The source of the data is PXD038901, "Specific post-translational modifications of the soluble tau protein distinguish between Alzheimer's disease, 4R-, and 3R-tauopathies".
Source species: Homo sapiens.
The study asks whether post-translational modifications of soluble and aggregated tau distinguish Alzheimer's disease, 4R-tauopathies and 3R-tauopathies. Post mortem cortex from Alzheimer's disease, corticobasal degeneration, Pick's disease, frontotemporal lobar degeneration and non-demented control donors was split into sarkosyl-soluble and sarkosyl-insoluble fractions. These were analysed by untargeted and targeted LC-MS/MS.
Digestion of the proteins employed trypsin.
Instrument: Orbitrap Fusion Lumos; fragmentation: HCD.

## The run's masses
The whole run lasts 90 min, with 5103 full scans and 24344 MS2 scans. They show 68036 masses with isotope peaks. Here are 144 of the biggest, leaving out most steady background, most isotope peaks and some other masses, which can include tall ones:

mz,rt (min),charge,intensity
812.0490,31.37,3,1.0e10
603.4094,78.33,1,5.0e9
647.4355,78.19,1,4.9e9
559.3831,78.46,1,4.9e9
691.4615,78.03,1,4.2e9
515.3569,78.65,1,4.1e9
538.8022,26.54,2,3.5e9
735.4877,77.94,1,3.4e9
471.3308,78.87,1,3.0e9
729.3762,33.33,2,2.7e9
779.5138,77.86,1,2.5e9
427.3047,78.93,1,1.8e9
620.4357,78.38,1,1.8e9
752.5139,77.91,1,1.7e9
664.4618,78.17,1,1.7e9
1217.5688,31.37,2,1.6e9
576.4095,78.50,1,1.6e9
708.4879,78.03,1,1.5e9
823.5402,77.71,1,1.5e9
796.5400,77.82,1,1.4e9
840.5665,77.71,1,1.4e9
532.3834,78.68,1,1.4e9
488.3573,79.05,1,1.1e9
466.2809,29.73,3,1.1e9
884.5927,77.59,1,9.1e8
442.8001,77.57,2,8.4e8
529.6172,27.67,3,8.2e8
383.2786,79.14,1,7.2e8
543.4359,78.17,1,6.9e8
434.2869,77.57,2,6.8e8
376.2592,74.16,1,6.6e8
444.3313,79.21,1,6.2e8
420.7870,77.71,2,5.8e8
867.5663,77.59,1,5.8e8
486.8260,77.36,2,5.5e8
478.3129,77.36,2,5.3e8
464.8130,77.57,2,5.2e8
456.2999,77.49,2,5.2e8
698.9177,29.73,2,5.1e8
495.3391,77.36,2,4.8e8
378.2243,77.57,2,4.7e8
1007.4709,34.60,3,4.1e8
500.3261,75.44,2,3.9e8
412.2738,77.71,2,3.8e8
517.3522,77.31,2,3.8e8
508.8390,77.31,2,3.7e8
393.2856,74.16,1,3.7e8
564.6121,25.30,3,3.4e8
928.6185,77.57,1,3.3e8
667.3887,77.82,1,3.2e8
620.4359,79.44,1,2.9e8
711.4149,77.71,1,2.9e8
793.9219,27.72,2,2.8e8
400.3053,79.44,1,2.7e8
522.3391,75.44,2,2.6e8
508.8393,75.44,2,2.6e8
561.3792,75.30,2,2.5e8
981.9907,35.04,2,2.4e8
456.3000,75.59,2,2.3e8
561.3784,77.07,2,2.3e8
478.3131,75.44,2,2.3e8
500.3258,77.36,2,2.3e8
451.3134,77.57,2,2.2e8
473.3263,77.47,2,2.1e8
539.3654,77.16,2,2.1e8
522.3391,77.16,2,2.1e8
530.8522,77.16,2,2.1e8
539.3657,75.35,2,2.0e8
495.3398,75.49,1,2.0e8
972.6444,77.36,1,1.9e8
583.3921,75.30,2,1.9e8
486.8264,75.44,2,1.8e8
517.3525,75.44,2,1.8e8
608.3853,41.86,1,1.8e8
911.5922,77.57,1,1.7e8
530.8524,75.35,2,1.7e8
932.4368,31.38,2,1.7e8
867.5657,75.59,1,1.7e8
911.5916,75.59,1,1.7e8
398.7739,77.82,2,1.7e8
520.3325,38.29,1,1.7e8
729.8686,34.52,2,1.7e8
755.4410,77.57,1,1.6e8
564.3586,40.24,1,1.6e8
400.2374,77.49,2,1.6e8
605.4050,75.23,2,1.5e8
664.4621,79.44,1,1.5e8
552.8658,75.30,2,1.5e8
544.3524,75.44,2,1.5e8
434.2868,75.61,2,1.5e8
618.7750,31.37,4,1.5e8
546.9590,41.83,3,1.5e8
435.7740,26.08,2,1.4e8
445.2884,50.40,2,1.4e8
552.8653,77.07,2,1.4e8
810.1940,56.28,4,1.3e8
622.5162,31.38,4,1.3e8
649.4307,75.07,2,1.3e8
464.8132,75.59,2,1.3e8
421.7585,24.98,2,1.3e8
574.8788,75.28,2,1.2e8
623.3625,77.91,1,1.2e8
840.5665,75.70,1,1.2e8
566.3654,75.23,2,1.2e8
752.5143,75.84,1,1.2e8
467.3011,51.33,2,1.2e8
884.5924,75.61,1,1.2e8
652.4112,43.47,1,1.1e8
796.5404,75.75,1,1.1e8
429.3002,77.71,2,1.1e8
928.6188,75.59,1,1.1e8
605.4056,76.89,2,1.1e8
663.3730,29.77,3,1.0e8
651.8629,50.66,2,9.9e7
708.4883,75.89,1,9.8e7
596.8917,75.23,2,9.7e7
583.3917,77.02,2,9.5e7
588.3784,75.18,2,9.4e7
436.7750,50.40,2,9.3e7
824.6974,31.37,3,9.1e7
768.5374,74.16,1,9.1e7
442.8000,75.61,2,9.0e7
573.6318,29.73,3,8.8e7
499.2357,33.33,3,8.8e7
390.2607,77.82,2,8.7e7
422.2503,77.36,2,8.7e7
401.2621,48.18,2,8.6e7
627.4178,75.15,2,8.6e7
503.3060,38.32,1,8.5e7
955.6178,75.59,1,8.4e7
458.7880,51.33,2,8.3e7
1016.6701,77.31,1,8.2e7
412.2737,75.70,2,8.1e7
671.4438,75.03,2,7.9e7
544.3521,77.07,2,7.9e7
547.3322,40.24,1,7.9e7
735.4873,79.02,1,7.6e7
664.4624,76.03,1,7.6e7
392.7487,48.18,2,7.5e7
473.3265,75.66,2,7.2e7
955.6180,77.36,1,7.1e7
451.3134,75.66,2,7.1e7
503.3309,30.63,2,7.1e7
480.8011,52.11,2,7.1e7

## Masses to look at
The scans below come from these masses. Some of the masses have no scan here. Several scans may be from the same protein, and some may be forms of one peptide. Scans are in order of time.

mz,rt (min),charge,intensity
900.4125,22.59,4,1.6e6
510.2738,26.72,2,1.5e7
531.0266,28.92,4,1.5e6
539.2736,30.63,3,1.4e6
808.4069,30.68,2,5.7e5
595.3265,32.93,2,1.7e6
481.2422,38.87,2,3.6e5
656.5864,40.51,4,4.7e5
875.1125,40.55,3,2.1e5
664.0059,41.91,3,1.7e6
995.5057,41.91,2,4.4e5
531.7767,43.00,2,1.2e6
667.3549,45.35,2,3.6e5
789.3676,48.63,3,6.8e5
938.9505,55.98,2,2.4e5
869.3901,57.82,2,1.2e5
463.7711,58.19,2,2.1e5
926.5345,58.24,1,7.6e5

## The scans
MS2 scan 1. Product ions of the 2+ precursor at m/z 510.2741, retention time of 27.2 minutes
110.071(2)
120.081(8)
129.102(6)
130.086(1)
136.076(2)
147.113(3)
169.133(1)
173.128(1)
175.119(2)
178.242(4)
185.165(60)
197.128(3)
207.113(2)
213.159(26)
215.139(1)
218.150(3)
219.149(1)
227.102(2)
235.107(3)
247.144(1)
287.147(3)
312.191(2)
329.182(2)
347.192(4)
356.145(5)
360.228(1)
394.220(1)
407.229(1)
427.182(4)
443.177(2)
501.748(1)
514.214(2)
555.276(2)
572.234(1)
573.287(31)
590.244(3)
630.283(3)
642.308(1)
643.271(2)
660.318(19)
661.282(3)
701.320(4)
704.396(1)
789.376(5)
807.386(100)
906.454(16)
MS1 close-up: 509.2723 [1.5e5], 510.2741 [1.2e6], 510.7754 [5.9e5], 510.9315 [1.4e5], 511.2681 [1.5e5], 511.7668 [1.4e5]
Fragment assignments: 120.081 = Imm-F, 129.102 = y1-H2O, 130.086 = y1-NH3, 147.113 = y1, 185.165 = a2, 207.113 = FS-CO internal, 213.159 = b2, 218.150 = y2, 219.149 = VF-CO internal, 227.102 = PE internal, 235.107 = FS internal, 247.144 = VF internal, 287.147 = y5^2+, 329.182 = y3-H2O, 347.192 = y3, 356.145 = PEE internal, 360.228 = b3, 427.182 = PEEA internal, 443.177 = SPEE internal, 555.276 = y5-H2O, 573.287 = y5, 642.308 = y6-H2O, 660.318 = y6, 789.376 = y7-H2O, 807.386 = y7, 906.454 = y8
Hits:
1. IVFSPEEAK, 99%
From: Succinate--CoA ligase [ADP-forming] subunit beta, mitochondrial (SUCLA2, Q9P2R7)

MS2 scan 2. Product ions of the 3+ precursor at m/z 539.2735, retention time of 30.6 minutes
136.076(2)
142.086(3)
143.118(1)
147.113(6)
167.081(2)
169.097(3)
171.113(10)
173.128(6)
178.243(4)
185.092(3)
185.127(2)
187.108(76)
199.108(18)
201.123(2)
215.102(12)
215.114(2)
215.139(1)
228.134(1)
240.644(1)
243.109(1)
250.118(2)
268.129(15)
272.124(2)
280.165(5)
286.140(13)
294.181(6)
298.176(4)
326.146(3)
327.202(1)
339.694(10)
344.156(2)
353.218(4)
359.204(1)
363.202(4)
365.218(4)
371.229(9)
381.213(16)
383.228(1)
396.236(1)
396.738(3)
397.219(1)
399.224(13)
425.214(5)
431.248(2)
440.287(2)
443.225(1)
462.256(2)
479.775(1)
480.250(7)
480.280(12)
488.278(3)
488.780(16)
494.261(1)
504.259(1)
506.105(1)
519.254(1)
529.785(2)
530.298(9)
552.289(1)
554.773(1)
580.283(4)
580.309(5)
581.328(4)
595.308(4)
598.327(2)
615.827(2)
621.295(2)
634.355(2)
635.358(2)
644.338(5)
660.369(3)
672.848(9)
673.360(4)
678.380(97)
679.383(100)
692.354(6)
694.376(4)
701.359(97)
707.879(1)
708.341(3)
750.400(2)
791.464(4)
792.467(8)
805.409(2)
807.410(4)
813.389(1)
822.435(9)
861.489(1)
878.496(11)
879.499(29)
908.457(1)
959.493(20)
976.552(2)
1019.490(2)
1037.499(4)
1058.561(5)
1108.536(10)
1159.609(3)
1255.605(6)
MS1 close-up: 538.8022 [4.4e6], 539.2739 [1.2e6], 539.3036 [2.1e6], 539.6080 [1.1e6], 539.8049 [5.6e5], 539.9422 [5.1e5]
Fragment assignments: 147.113 = y1, 187.108 = a2, 215.102 = b2, 243.109 = GGGA internal, 272.124 = b3, 294.181 = y2, 365.218 = y3, 480.250 = y8^2+, 494.261 = y4, 529.785 = y9^2+, 580.309 = y10^2+, 595.308 = y5, 615.827 = y11^2+, 644.338 = y12^2+, 672.848 = y13^2+, 692.354 = y14-H2O^2+, 694.376 = y6, 701.359 = y14^2+, 805.409 = y7-NH3, 822.435 = y7, 959.493 = y8, 1058.561 = y9, 1159.609 = y10
Hits:
1. DVGGGATVHQVTEAFK, 99%
From: Succinate--CoA ligase [ADP-forming] subunit beta, mitochondrial (SUCLA2, Q9P2R7)

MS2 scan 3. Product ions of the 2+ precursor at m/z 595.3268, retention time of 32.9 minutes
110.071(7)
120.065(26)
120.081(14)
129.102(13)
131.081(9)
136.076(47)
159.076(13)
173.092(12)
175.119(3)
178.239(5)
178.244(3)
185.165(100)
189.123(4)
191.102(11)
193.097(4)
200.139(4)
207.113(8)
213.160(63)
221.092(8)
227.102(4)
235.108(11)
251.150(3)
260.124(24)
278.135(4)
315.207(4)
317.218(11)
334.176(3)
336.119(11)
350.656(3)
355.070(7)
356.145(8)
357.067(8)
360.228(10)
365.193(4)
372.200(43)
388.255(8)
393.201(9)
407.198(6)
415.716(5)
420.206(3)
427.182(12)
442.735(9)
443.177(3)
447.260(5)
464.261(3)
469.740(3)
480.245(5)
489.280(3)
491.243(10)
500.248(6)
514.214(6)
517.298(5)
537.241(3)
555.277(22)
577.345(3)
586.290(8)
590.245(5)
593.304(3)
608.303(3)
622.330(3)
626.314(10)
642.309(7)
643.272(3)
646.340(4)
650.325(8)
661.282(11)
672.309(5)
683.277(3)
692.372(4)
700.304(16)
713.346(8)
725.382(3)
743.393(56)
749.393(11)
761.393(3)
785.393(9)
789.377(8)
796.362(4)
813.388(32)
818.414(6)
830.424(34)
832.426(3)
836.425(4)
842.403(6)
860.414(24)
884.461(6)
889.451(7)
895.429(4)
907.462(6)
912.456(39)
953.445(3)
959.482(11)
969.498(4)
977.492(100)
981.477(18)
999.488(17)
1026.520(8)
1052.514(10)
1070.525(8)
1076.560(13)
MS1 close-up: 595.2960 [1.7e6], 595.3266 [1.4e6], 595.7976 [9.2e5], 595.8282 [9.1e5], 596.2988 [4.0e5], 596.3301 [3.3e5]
Relative to scan 1, the neutral mass is about 170.11 Da heavier. Recurring here: that scan's b2 and b3. Moved by the same mass, divided by the ion's charge: scan 1's y1 to 317.218 (y3 here), y2 to 388.255 (y4 here), y3 to 517.298 (y5 here), y5 to 743.393 (y7 here), y5^2+ to 372.200 (y7^2+ here).
Fragment assignments: 120.081 = Imm-F, 185.165 = a2, 189.123 = y2, 200.139 = AK internal, 207.113 = FS-CO internal, 213.160 = b2, 227.102 = PE internal, 235.108 = FS internal, 317.218 = y3, 334.176 = VFS internal, 356.145 = PEE internal, 360.228 = b3, 372.200 = y7^2+, 388.255 = y4, 407.198 = y8-NH3^2+, 415.716 = y8^2+, 427.182 = PEEA internal, 443.177 = SPEE internal, 447.260 = b4, 480.245 = y9-H2O^2+, 517.298 = y5, 555.277 = PEEAK internal, 626.314 = PEEAKA internal, 646.340 = y6, 725.382 = y7-H2O, 743.393 = y7, 830.424 = y8, 959.482 = y9-H2O, 977.492 = y9, 1076.560 = y10
Hits:
1. IVFSPEEAKAV, 99%
From: Succinate--CoA ligase [ADP-forming] subunit beta, mitochondrial (SUCLA2, Q9P2R7)

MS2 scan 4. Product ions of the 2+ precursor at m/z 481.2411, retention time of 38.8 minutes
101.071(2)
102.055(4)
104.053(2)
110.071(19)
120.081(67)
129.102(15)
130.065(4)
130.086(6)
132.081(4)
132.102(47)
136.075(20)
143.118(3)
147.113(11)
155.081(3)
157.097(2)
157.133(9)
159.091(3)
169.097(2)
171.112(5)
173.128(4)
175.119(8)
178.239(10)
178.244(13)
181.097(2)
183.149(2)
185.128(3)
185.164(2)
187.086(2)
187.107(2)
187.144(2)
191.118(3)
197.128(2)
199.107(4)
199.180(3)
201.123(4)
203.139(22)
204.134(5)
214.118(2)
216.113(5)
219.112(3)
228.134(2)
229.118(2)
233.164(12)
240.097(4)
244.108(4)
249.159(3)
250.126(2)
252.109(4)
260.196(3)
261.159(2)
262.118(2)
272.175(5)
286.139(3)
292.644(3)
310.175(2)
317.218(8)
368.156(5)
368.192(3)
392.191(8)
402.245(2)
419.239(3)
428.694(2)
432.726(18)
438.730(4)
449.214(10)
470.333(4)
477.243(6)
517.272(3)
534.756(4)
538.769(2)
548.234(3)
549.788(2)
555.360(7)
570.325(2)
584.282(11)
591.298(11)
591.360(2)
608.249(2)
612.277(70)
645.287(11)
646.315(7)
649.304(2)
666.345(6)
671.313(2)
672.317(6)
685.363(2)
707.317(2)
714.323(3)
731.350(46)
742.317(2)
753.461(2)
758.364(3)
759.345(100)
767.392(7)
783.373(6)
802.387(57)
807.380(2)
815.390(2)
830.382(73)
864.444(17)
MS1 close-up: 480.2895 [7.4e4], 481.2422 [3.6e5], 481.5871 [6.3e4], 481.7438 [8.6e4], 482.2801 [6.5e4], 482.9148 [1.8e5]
Fragment assignments: 102.055 = Imm-E, 120.081 = Imm-F, 132.102 = y1, 136.075 = Imm-Y, 185.128 = y2-H2O, 191.118 = FA-CO internal, 203.139 = y2, 219.112 = FA internal, 449.214 = b3, 584.282 = a4, 612.277 = b4, 731.350 = a5, 742.317 = b5-NH3, 759.345 = b5, 802.387 = a6, 830.382 = b6
Hits:
1. REYYFAI, 85%
From: Succinate--CoA ligase [ADP-forming] subunit beta, mitochondrial (SUCLA2, Q9P2R7)

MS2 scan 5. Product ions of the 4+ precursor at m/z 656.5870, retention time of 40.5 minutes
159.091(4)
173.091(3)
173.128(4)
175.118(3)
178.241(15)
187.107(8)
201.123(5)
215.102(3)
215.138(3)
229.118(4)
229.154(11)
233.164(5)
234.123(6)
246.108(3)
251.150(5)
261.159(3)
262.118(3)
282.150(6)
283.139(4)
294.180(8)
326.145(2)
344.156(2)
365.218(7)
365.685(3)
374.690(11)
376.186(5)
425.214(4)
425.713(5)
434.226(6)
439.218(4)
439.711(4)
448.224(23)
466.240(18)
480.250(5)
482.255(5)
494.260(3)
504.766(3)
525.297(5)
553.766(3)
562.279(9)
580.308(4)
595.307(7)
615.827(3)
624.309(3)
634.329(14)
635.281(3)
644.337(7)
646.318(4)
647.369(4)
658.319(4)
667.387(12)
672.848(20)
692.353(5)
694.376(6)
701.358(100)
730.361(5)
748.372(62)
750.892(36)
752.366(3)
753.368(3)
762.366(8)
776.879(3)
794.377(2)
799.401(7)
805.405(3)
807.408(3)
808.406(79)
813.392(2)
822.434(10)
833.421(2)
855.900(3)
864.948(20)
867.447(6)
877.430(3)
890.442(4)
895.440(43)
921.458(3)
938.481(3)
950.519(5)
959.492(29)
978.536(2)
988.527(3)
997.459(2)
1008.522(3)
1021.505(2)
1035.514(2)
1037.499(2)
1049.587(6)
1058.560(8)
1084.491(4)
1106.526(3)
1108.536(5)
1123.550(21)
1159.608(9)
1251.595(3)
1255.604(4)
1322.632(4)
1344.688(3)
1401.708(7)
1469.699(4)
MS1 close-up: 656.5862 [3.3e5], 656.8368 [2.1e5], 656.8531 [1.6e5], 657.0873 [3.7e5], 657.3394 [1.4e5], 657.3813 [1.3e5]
Relative to scan 2, this peptide measures about 1007.52 Da heavier. The peaks in common include scan 2's y8^2+, y9, y10, y10^2+, y11^2+, y12^2+, y13^2+ and y14^2+.
Fragment assignments: 173.091 = AT internal, 173.128 = TV-CO internal, 187.107 = DV-CO internal, 201.123 = TV internal, 215.102 = DV internal, 229.118 = LD internal, 233.164 = FL-CO internal, 234.123 = NF-CO internal, 251.150 = b2, 261.159 = FL internal, 262.118 = NF internal, 282.150 = b6^2+, 283.139 = PAN internal, 294.180 = y2, 365.218 = y3, 365.685 = b8-H2O^2+, 374.690 = b8^2+, 376.186 = FLD internal, 439.218 = b9-H2O^2+, 439.711 = b9-NH3^2+, 448.224 = b9^2+, 466.240 = b5, 480.250 = y8^2+, 494.260 = y4, 504.766 = b10^2+, 553.766 = b11-NH3^2+, 562.279 = b11^2+, 580.308 = y10^2+, 595.307 = y5, 615.827 = y11^2+, 634.329 = b7, 644.337 = y12^2+, 658.319 = PANFLD internal, 672.848 = y13^2+, 692.353 = y14-H2O^2+, 694.376 = y6, 701.358 = y14^2+, 730.361 = b8-H2O, 748.372 = b8, 750.892 = y15^2+, 799.401 = y16-H2O^2+, 805.405 = y7-NH3, 808.406 = y16^2+, 822.434 = y7, 864.948 = y17^2+, 867.447 = a9, 877.430 = b9-H2O, 895.440 = b9, 938.481 = y18^2+, 959.492 = y8, 1008.522 = b10, 1058.560 = y9, 1106.526 = b11-NH3, 1123.550 = b11, 1159.608 = y10, 1344.688 = y13, 1401.708 = y14
Hits:
1. LHGGTPANFLDVGGGATVHQVTEAFK, 99%
From: Succinate--CoA ligase [ADP-forming] subunit beta, mitochondrial (SUCLA2, Q9P2R7)

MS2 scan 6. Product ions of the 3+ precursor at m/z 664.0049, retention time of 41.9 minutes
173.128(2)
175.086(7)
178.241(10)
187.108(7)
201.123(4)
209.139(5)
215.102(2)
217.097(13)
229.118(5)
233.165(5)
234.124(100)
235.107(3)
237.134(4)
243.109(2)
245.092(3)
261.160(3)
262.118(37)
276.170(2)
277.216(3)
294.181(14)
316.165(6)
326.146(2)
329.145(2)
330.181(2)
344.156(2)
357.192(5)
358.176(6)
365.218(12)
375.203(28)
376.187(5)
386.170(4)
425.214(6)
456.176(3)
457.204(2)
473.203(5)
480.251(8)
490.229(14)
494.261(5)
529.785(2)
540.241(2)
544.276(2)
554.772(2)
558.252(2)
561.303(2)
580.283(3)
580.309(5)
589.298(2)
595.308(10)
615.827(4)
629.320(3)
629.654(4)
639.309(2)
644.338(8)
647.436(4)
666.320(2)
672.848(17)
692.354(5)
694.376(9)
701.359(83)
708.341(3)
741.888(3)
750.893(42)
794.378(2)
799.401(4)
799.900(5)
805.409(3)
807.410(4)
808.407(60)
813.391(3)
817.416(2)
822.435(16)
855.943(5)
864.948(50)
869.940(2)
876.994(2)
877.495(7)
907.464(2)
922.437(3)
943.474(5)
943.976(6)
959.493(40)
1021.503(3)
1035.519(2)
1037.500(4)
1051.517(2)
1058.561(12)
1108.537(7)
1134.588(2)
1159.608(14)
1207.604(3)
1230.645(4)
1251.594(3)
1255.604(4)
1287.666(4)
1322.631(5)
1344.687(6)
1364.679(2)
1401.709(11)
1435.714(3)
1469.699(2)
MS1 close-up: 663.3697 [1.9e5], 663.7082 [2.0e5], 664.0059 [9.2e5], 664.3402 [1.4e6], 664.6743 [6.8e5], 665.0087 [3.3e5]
Relative to scan 2, the neutral mass is about 374.19 Da heavier. The peaks in common include that scan's y9, y9^2+, y10, y10^2+, y11^2+, y12^2+, y13^2+ and y14^2+. Shifted by that mass: scan 2's b2 to 589.298 (b5 here).
Fragment assignments: 173.128 = TV-CO internal, 187.108 = DV-CO internal, 201.123 = TV internal, 209.139 = VH-CO internal, 215.102 = DV internal, 229.118 = LD internal, 233.165 = FL-CO internal, 234.124 = a2, 237.134 = VH internal, 243.109 = GGGA internal, 245.092 = b2-NH3, 261.160 = FL internal, 262.118 = b2, 276.170 = y2-H2O, 294.181 = y2, 329.145 = DVGG internal, 357.192 = b3-H2O, 358.176 = b3-NH3, 365.218 = y3, 375.203 = b3, 376.187 = FLD internal, 473.203 = b4-NH3, 480.251 = y8^2+, 490.229 = b4, 494.261 = y4, 529.785 = y9^2+, 561.303 = a5, 580.309 = y10^2+, 589.298 = b5, 595.308 = y5, 615.827 = y11^2+, 644.338 = y12^2+, 672.848 = y13^2+, 692.354 = y14-H2O^2+, 694.376 = y6, 701.359 = y14^2+, 741.888 = y15-H2O^2+, 750.893 = y15^2+, 799.401 = y16-H2O^2+, 799.900 = y16-NH3^2+, 805.409 = y7-NH3, 808.407 = y16^2+, 813.391 = b16^2+, 822.435 = y7, 855.943 = y17-H2O^2+, 864.948 = y17^2+, 959.493 = y8, 1058.561 = y9, 1159.608 = y10, 1230.645 = y11, 1287.666 = y12, 1344.687 = y13, 1401.709 = y14
Hits:
1. NFLDVGGGATVHQVTEAFK, 99%
From: Succinate--CoA ligase [ADP-forming] subunit beta, mitochondrial (SUCLA2, Q9P2R7)

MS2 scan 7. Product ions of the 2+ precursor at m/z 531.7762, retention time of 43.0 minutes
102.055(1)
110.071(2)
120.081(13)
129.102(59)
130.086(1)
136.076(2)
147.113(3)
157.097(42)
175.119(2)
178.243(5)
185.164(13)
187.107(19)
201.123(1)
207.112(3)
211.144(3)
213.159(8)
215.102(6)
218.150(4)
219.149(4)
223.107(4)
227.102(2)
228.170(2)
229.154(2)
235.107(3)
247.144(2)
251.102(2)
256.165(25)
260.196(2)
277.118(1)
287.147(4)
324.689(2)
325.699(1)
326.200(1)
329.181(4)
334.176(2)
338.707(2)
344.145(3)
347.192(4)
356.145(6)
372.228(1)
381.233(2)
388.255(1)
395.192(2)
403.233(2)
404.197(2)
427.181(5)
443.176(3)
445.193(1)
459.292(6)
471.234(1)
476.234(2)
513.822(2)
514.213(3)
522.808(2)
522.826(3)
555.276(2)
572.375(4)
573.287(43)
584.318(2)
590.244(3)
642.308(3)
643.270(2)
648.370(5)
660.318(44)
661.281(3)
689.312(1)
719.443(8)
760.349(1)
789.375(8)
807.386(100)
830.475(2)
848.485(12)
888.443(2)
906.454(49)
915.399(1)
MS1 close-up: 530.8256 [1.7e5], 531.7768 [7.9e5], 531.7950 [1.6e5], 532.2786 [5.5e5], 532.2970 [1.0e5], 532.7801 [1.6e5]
Compared with scan 1, the neutral mass is about 43.00 Da heavier. The peaks in common include that scan's y1, y2, y3, y5, y5^2+, y6, y7 and y8. Moved by the same mass: scan 1's b2 to 256.165, b3 to 403.233.
Fragment assignments: 102.055 = Imm-E, 120.081 = Imm-F, 129.102 = a1, 130.086 = y1-NH3, 147.113 = y1, 157.097 = b1, 201.123 = y2-NH3, 207.112 = FS-CO internal, 218.150 = y2, 219.149 = VF-CO internal, 227.102 = PE internal, 228.170 = a2, 235.107 = FS internal, 247.144 = VF internal, 256.165 = b2, 287.147 = y5^2+, 329.181 = y3-H2O, 334.176 = VFS internal, 347.192 = y3, 356.145 = PEE internal, 395.192 = y7-H2O^2+, 403.233 = b3, 404.197 = y7^2+, 427.181 = PEEA internal, 443.176 = SPEE internal, 476.234 = y4, 555.276 = y5-H2O, 573.287 = y5, 642.308 = y6-H2O, 660.318 = y6, 789.375 = y7-H2O, 807.386 = y7, 888.443 = y8-H2O, 906.454 = y8
Hits:
1. (carb)-IVFSPEEAK, 85%
From: Succinate--CoA ligase [ADP-forming] subunit beta, mitochondrial (SUCLA2, Q9P2R7)

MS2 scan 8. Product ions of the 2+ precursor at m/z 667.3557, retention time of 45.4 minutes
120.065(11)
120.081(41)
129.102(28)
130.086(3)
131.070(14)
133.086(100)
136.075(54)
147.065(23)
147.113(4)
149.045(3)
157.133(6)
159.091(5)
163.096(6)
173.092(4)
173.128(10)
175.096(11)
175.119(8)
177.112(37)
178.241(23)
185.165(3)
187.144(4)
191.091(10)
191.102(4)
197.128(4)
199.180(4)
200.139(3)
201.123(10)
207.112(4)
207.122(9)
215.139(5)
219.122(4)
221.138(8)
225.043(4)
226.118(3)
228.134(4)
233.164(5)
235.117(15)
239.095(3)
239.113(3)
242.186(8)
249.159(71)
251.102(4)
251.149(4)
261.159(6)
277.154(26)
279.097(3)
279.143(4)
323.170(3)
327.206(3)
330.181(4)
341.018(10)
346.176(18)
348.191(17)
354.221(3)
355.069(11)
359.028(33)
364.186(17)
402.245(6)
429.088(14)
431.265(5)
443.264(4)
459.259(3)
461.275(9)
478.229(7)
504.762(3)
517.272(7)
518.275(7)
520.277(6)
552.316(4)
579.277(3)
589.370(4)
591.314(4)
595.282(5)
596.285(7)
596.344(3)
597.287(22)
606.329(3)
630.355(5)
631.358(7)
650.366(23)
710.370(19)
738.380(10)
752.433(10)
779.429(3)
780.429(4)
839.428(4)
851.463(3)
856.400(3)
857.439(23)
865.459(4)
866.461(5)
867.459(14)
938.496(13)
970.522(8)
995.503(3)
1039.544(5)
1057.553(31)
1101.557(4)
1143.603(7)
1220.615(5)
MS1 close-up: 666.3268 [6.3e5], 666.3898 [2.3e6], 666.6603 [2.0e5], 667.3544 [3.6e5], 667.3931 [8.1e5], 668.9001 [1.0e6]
Fragment assignments: 120.065 = y1, 120.081 = Imm-F, 136.075 = Imm-Y, 173.092 = y2-H2O, 191.102 = y2, 249.159 = a2, 277.154 = b2, 330.181 = SLF-H2O internal, 346.176 = b3-H2O, 348.191 = SLF internal, 364.186 = b3, 459.259 = b4-H2O, 461.275 = SLFL internal, 478.229 = KYDA internal, 520.277 = y9-H2O^2+, 552.316 = FLKY internal, 579.277 = y5-H2O, 597.287 = y5, 606.329 = b5-H2O, 710.370 = y6, 839.428 = y7-H2O, 857.439 = y7, 970.522 = y8, 1039.544 = y9-H2O, 1057.553 = y9, 1143.603 = b9, 1220.615 = y10
Hits:
1. LYSLFLKYDAT, 99%
From: Succinate--CoA ligase [ADP-forming] subunit beta, mitochondrial (SUCLA2, Q9P2R7)

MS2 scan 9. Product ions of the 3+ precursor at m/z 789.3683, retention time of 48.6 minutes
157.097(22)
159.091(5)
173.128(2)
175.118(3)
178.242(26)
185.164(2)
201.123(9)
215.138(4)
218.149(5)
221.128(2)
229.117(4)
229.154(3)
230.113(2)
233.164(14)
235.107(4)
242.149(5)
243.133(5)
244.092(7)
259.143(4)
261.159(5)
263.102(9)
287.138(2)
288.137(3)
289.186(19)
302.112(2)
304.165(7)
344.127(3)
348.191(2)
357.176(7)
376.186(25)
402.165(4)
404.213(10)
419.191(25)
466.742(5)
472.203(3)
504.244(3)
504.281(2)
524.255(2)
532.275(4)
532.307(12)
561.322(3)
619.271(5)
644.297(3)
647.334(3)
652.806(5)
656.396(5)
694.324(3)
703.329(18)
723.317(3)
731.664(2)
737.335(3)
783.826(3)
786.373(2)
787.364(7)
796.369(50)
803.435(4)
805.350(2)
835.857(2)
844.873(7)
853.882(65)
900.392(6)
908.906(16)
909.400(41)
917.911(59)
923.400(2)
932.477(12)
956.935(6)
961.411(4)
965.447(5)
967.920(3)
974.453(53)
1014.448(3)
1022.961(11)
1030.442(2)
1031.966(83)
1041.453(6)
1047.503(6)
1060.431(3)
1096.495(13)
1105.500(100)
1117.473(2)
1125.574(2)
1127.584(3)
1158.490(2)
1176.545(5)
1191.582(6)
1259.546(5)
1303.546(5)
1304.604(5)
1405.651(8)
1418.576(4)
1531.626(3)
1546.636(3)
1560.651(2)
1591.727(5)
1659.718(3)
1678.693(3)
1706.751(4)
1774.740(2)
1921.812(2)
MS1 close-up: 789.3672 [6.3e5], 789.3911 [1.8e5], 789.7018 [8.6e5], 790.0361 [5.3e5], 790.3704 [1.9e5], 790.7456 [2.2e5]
Fragment assignments: 157.097 = b1, 159.091 = Imm-W, 201.123 = y2-NH3, 218.149 = y2, 229.117 = DL internal, 230.113 = TQ internal, 235.107 = FD-CO internal, 242.149 = LQ internal, 244.092 = QD internal, 263.102 = FD internal, 289.186 = y3, 302.112 = DW internal, 304.165 = b2, 357.176 = DLQ internal, 376.186 = FDL internal, 404.213 = y4, 419.191 = b3, 466.742 = y8^2+, 472.203 = DLQD internal, 504.244 = FDLQ internal, 504.281 = a4, 524.255 = y9^2+, 532.275 = b4, 532.307 = y5, 644.297 = y11-NH3^2+, 647.334 = y6, 652.806 = y11^2+, 694.324 = y12-H2O^2+, 703.329 = y12^2+, 737.335 = y18^3+, 787.364 = y13-H2O^2+, 796.369 = y13^2+, 803.435 = y7, 844.873 = y14-H2O^2+, 853.882 = y14^2+, 932.477 = y8, 965.447 = y16-H2O^2+, 974.453 = y16^2+, 1022.961 = y17-H2O^2+, 1030.442 = b16-H2O^2+, 1031.966 = y17^2+, 1047.503 = y9, 1096.495 = y18-H2O^2+, 1105.500 = y18^2+, 1176.545 = y10, 1304.604 = y11, 1405.651 = y12, 1546.636 = b12-NH3, 1591.727 = y13, 1706.751 = y14
Hits:
1. (carb)-IFDLQDWTQEDERDKDAAK, 80%
From: Succinate--CoA ligase [ADP-forming] subunit beta, mitochondrial (SUCLA2, Q9P2R7), if the peptide is right

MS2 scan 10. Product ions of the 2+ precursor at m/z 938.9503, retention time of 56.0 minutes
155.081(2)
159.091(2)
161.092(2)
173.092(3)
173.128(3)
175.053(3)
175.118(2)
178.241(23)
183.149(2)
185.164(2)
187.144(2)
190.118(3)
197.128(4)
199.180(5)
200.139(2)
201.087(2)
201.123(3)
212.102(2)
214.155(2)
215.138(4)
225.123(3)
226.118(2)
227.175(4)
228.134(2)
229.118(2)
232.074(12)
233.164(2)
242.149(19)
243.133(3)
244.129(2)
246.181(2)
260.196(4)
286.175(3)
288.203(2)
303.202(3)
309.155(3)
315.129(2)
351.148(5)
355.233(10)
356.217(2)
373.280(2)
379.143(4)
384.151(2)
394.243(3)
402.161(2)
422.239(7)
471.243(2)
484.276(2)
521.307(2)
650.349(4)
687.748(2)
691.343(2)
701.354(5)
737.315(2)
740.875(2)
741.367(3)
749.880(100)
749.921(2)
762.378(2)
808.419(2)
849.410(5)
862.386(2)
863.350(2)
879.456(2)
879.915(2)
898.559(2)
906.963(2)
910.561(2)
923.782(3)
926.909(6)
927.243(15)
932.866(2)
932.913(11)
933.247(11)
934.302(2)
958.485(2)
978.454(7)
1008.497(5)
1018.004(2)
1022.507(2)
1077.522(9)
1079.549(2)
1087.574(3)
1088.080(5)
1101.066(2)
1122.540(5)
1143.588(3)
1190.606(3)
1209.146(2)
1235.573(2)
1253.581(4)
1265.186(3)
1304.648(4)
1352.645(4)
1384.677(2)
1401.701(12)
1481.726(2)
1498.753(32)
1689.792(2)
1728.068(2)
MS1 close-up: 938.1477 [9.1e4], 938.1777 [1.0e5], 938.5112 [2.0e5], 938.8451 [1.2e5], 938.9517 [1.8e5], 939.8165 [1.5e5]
Fragment assignments: 173.092 = AE-CO internal, 175.053 = b1, 200.139 = NI-CO internal, 201.087 = AE internal, 201.123 = VE-CO internal, 212.102 = PN internal, 228.134 = NI internal, 229.118 = VE internal, 232.074 = b2, 246.181 = y2, 309.155 = PPN internal, 315.129 = AEN internal, 351.148 = a3, 379.143 = b3, 422.239 = PPNI internal, 521.307 = PPNIV internal, 650.349 = PPNIVE internal, 691.343 = y6, 701.354 = y13^2+, 740.875 = y14-H2O^2+, 741.367 = y14-NH3^2+, 749.880 = y14^2+, 762.378 = y7, 849.410 = y8, 978.454 = y9, 1077.522 = y10, 1190.606 = y11, 1304.648 = y12, 1384.677 = y13-NH3, 1401.701 = y13, 1481.726 = y14-NH3, 1498.753 = y14
Hits:
1. (carb)-MGFPPNIVESAAENMVK, 90%
From: Succinate--CoA ligase [ADP-forming] subunit beta, mitochondrial (SUCLA2, Q9P2R7)

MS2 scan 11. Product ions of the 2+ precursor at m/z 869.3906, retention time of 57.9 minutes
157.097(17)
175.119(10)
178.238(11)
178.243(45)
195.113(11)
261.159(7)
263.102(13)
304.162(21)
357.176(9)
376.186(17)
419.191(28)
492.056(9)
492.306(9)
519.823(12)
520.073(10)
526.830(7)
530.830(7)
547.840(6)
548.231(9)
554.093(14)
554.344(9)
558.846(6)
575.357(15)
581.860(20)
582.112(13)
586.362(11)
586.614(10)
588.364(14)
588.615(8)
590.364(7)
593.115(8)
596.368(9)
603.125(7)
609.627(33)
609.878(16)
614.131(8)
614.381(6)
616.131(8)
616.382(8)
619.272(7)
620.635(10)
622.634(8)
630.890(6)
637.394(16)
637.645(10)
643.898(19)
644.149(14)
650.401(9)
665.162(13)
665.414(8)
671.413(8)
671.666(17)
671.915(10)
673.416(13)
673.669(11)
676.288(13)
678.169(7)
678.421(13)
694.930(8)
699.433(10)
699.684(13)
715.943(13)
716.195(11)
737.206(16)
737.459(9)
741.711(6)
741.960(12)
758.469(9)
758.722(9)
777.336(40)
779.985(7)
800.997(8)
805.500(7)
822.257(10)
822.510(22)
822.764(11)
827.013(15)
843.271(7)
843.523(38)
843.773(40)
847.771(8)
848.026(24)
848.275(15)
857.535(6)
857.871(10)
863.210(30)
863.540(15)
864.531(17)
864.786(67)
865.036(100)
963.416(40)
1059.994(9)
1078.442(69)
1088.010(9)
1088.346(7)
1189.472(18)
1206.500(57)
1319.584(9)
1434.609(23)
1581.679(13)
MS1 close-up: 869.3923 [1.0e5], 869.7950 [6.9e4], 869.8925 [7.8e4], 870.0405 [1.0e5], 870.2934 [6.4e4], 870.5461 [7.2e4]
Fragment assignments: 157.097 = b1, 175.119 = y1, 304.162 = b2, 357.176 = DLQ internal, 376.186 = FDL internal, 419.191 = b3, 548.231 = y4, 676.288 = y5, 777.336 = y6, 963.416 = y7, 1078.442 = y8, 1189.472 = y9-NH3, 1206.500 = y9, 1319.584 = b10, 1434.609 = b11, 1581.679 = y12
Hits:
1. (carb)-IFDLQDWTQEDER, 85%
From: Succinate--CoA ligase [ADP-forming] subunit beta, mitochondrial (SUCLA2, Q9P2R7)

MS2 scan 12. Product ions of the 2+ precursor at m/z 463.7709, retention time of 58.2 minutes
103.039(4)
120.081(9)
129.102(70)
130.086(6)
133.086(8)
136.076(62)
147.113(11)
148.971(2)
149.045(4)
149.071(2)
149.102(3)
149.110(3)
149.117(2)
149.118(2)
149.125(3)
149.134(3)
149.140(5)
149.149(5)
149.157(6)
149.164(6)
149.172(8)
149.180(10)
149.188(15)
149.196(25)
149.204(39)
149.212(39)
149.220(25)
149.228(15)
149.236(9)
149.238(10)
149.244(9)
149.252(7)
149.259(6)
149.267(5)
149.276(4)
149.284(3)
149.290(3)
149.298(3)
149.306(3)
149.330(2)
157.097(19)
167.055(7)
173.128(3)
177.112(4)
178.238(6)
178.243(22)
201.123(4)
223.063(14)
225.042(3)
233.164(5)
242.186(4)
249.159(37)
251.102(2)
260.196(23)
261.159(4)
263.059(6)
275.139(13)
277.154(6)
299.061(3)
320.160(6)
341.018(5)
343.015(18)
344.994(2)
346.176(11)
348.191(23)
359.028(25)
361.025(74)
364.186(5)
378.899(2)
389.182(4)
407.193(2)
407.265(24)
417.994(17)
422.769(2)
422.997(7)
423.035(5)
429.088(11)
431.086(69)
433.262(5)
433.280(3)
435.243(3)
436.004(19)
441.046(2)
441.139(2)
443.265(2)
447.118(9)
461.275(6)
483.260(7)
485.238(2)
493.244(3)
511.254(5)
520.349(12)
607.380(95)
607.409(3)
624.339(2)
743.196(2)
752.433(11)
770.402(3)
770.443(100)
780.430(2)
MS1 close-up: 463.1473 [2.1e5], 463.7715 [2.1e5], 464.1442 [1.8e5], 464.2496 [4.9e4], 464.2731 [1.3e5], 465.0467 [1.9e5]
Fragment assignments: 120.081 = Imm-F, 129.102 = a1, 130.086 = y1-NH3, 136.076 = Imm-Y, 147.113 = y1, 157.097 = b1, 242.186 = y2-H2O, 260.196 = y2, 320.160 = b2, 346.176 = YSL-H2O internal, 348.191 = SLF internal, 364.186 = YSL internal, 389.182 = b3-H2O, 407.193 = b3, 407.265 = y3, 461.275 = SLFL internal, 511.254 = YSLF internal, 520.349 = y4, 607.380 = y5, 752.433 = y6-H2O, 770.443 = y6, 780.430 = b6
Hits:
1. (carb)-LYSLFLK, 85%
From: Succinate--CoA ligase [ADP-forming] subunit beta, mitochondrial (SUCLA2, Q9P2R7) (or a close relative)

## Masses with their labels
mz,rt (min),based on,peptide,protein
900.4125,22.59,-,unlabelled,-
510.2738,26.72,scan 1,IVFSPEEAK,SUCLA2
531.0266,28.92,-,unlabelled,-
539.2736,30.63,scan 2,DVGGGATVHQVTEAFK,SUCLA2
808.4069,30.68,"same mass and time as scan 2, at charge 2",DVGGGATVHQVTEAFK,SUCLA2
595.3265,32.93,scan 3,IVFSPEEAKAV,SUCLA2
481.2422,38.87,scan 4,REYYFAI,SUCLA2
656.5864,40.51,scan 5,LHGGTPANFLDVGGGATVHQVTEAFK,SUCLA2
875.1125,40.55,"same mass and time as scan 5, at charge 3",LHGGTPANFLDVGGGATVHQVTEAFK,SUCLA2
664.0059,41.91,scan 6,NFLDVGGGATVHQVTEAFK,SUCLA2
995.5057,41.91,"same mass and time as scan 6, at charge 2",NFLDVGGGATVHQVTEAFK,SUCLA2
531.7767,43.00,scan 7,(carb)-IVFSPEEAK,SUCLA2
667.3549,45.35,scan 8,LYSLFLKYDAT,SUCLA2
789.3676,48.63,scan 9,(carb)-IFDLQDWTQEDERDKDAAK (uncertain),"SUCLA2, if the peptide is right"
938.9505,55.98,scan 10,(carb)-MGFPPNIVESAAENMVK,SUCLA2
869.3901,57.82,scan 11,(carb)-IFDLQDWTQEDER,SUCLA2
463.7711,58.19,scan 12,(carb)-LYSLFLK,SUCLA2 (or a close relative)
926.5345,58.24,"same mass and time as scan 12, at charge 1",(carb)-LYSLFLK,SUCLA2 (or a close relative)

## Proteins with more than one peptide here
- Scans 1, 2, 3, 4, 5, 6, 7, 8, 10, 11 and 12: 10 peptides of Succinate--CoA ligase [ADP-forming] subunit beta, mitochondrial (SUCLA2, Q9P2R7). These scans cover residues 121-131, 165-171, 226-253, 288-300 and 337-362 of its 463 residues. 1 of the peptides could also come from a close relative. Scan 9 may belong here too.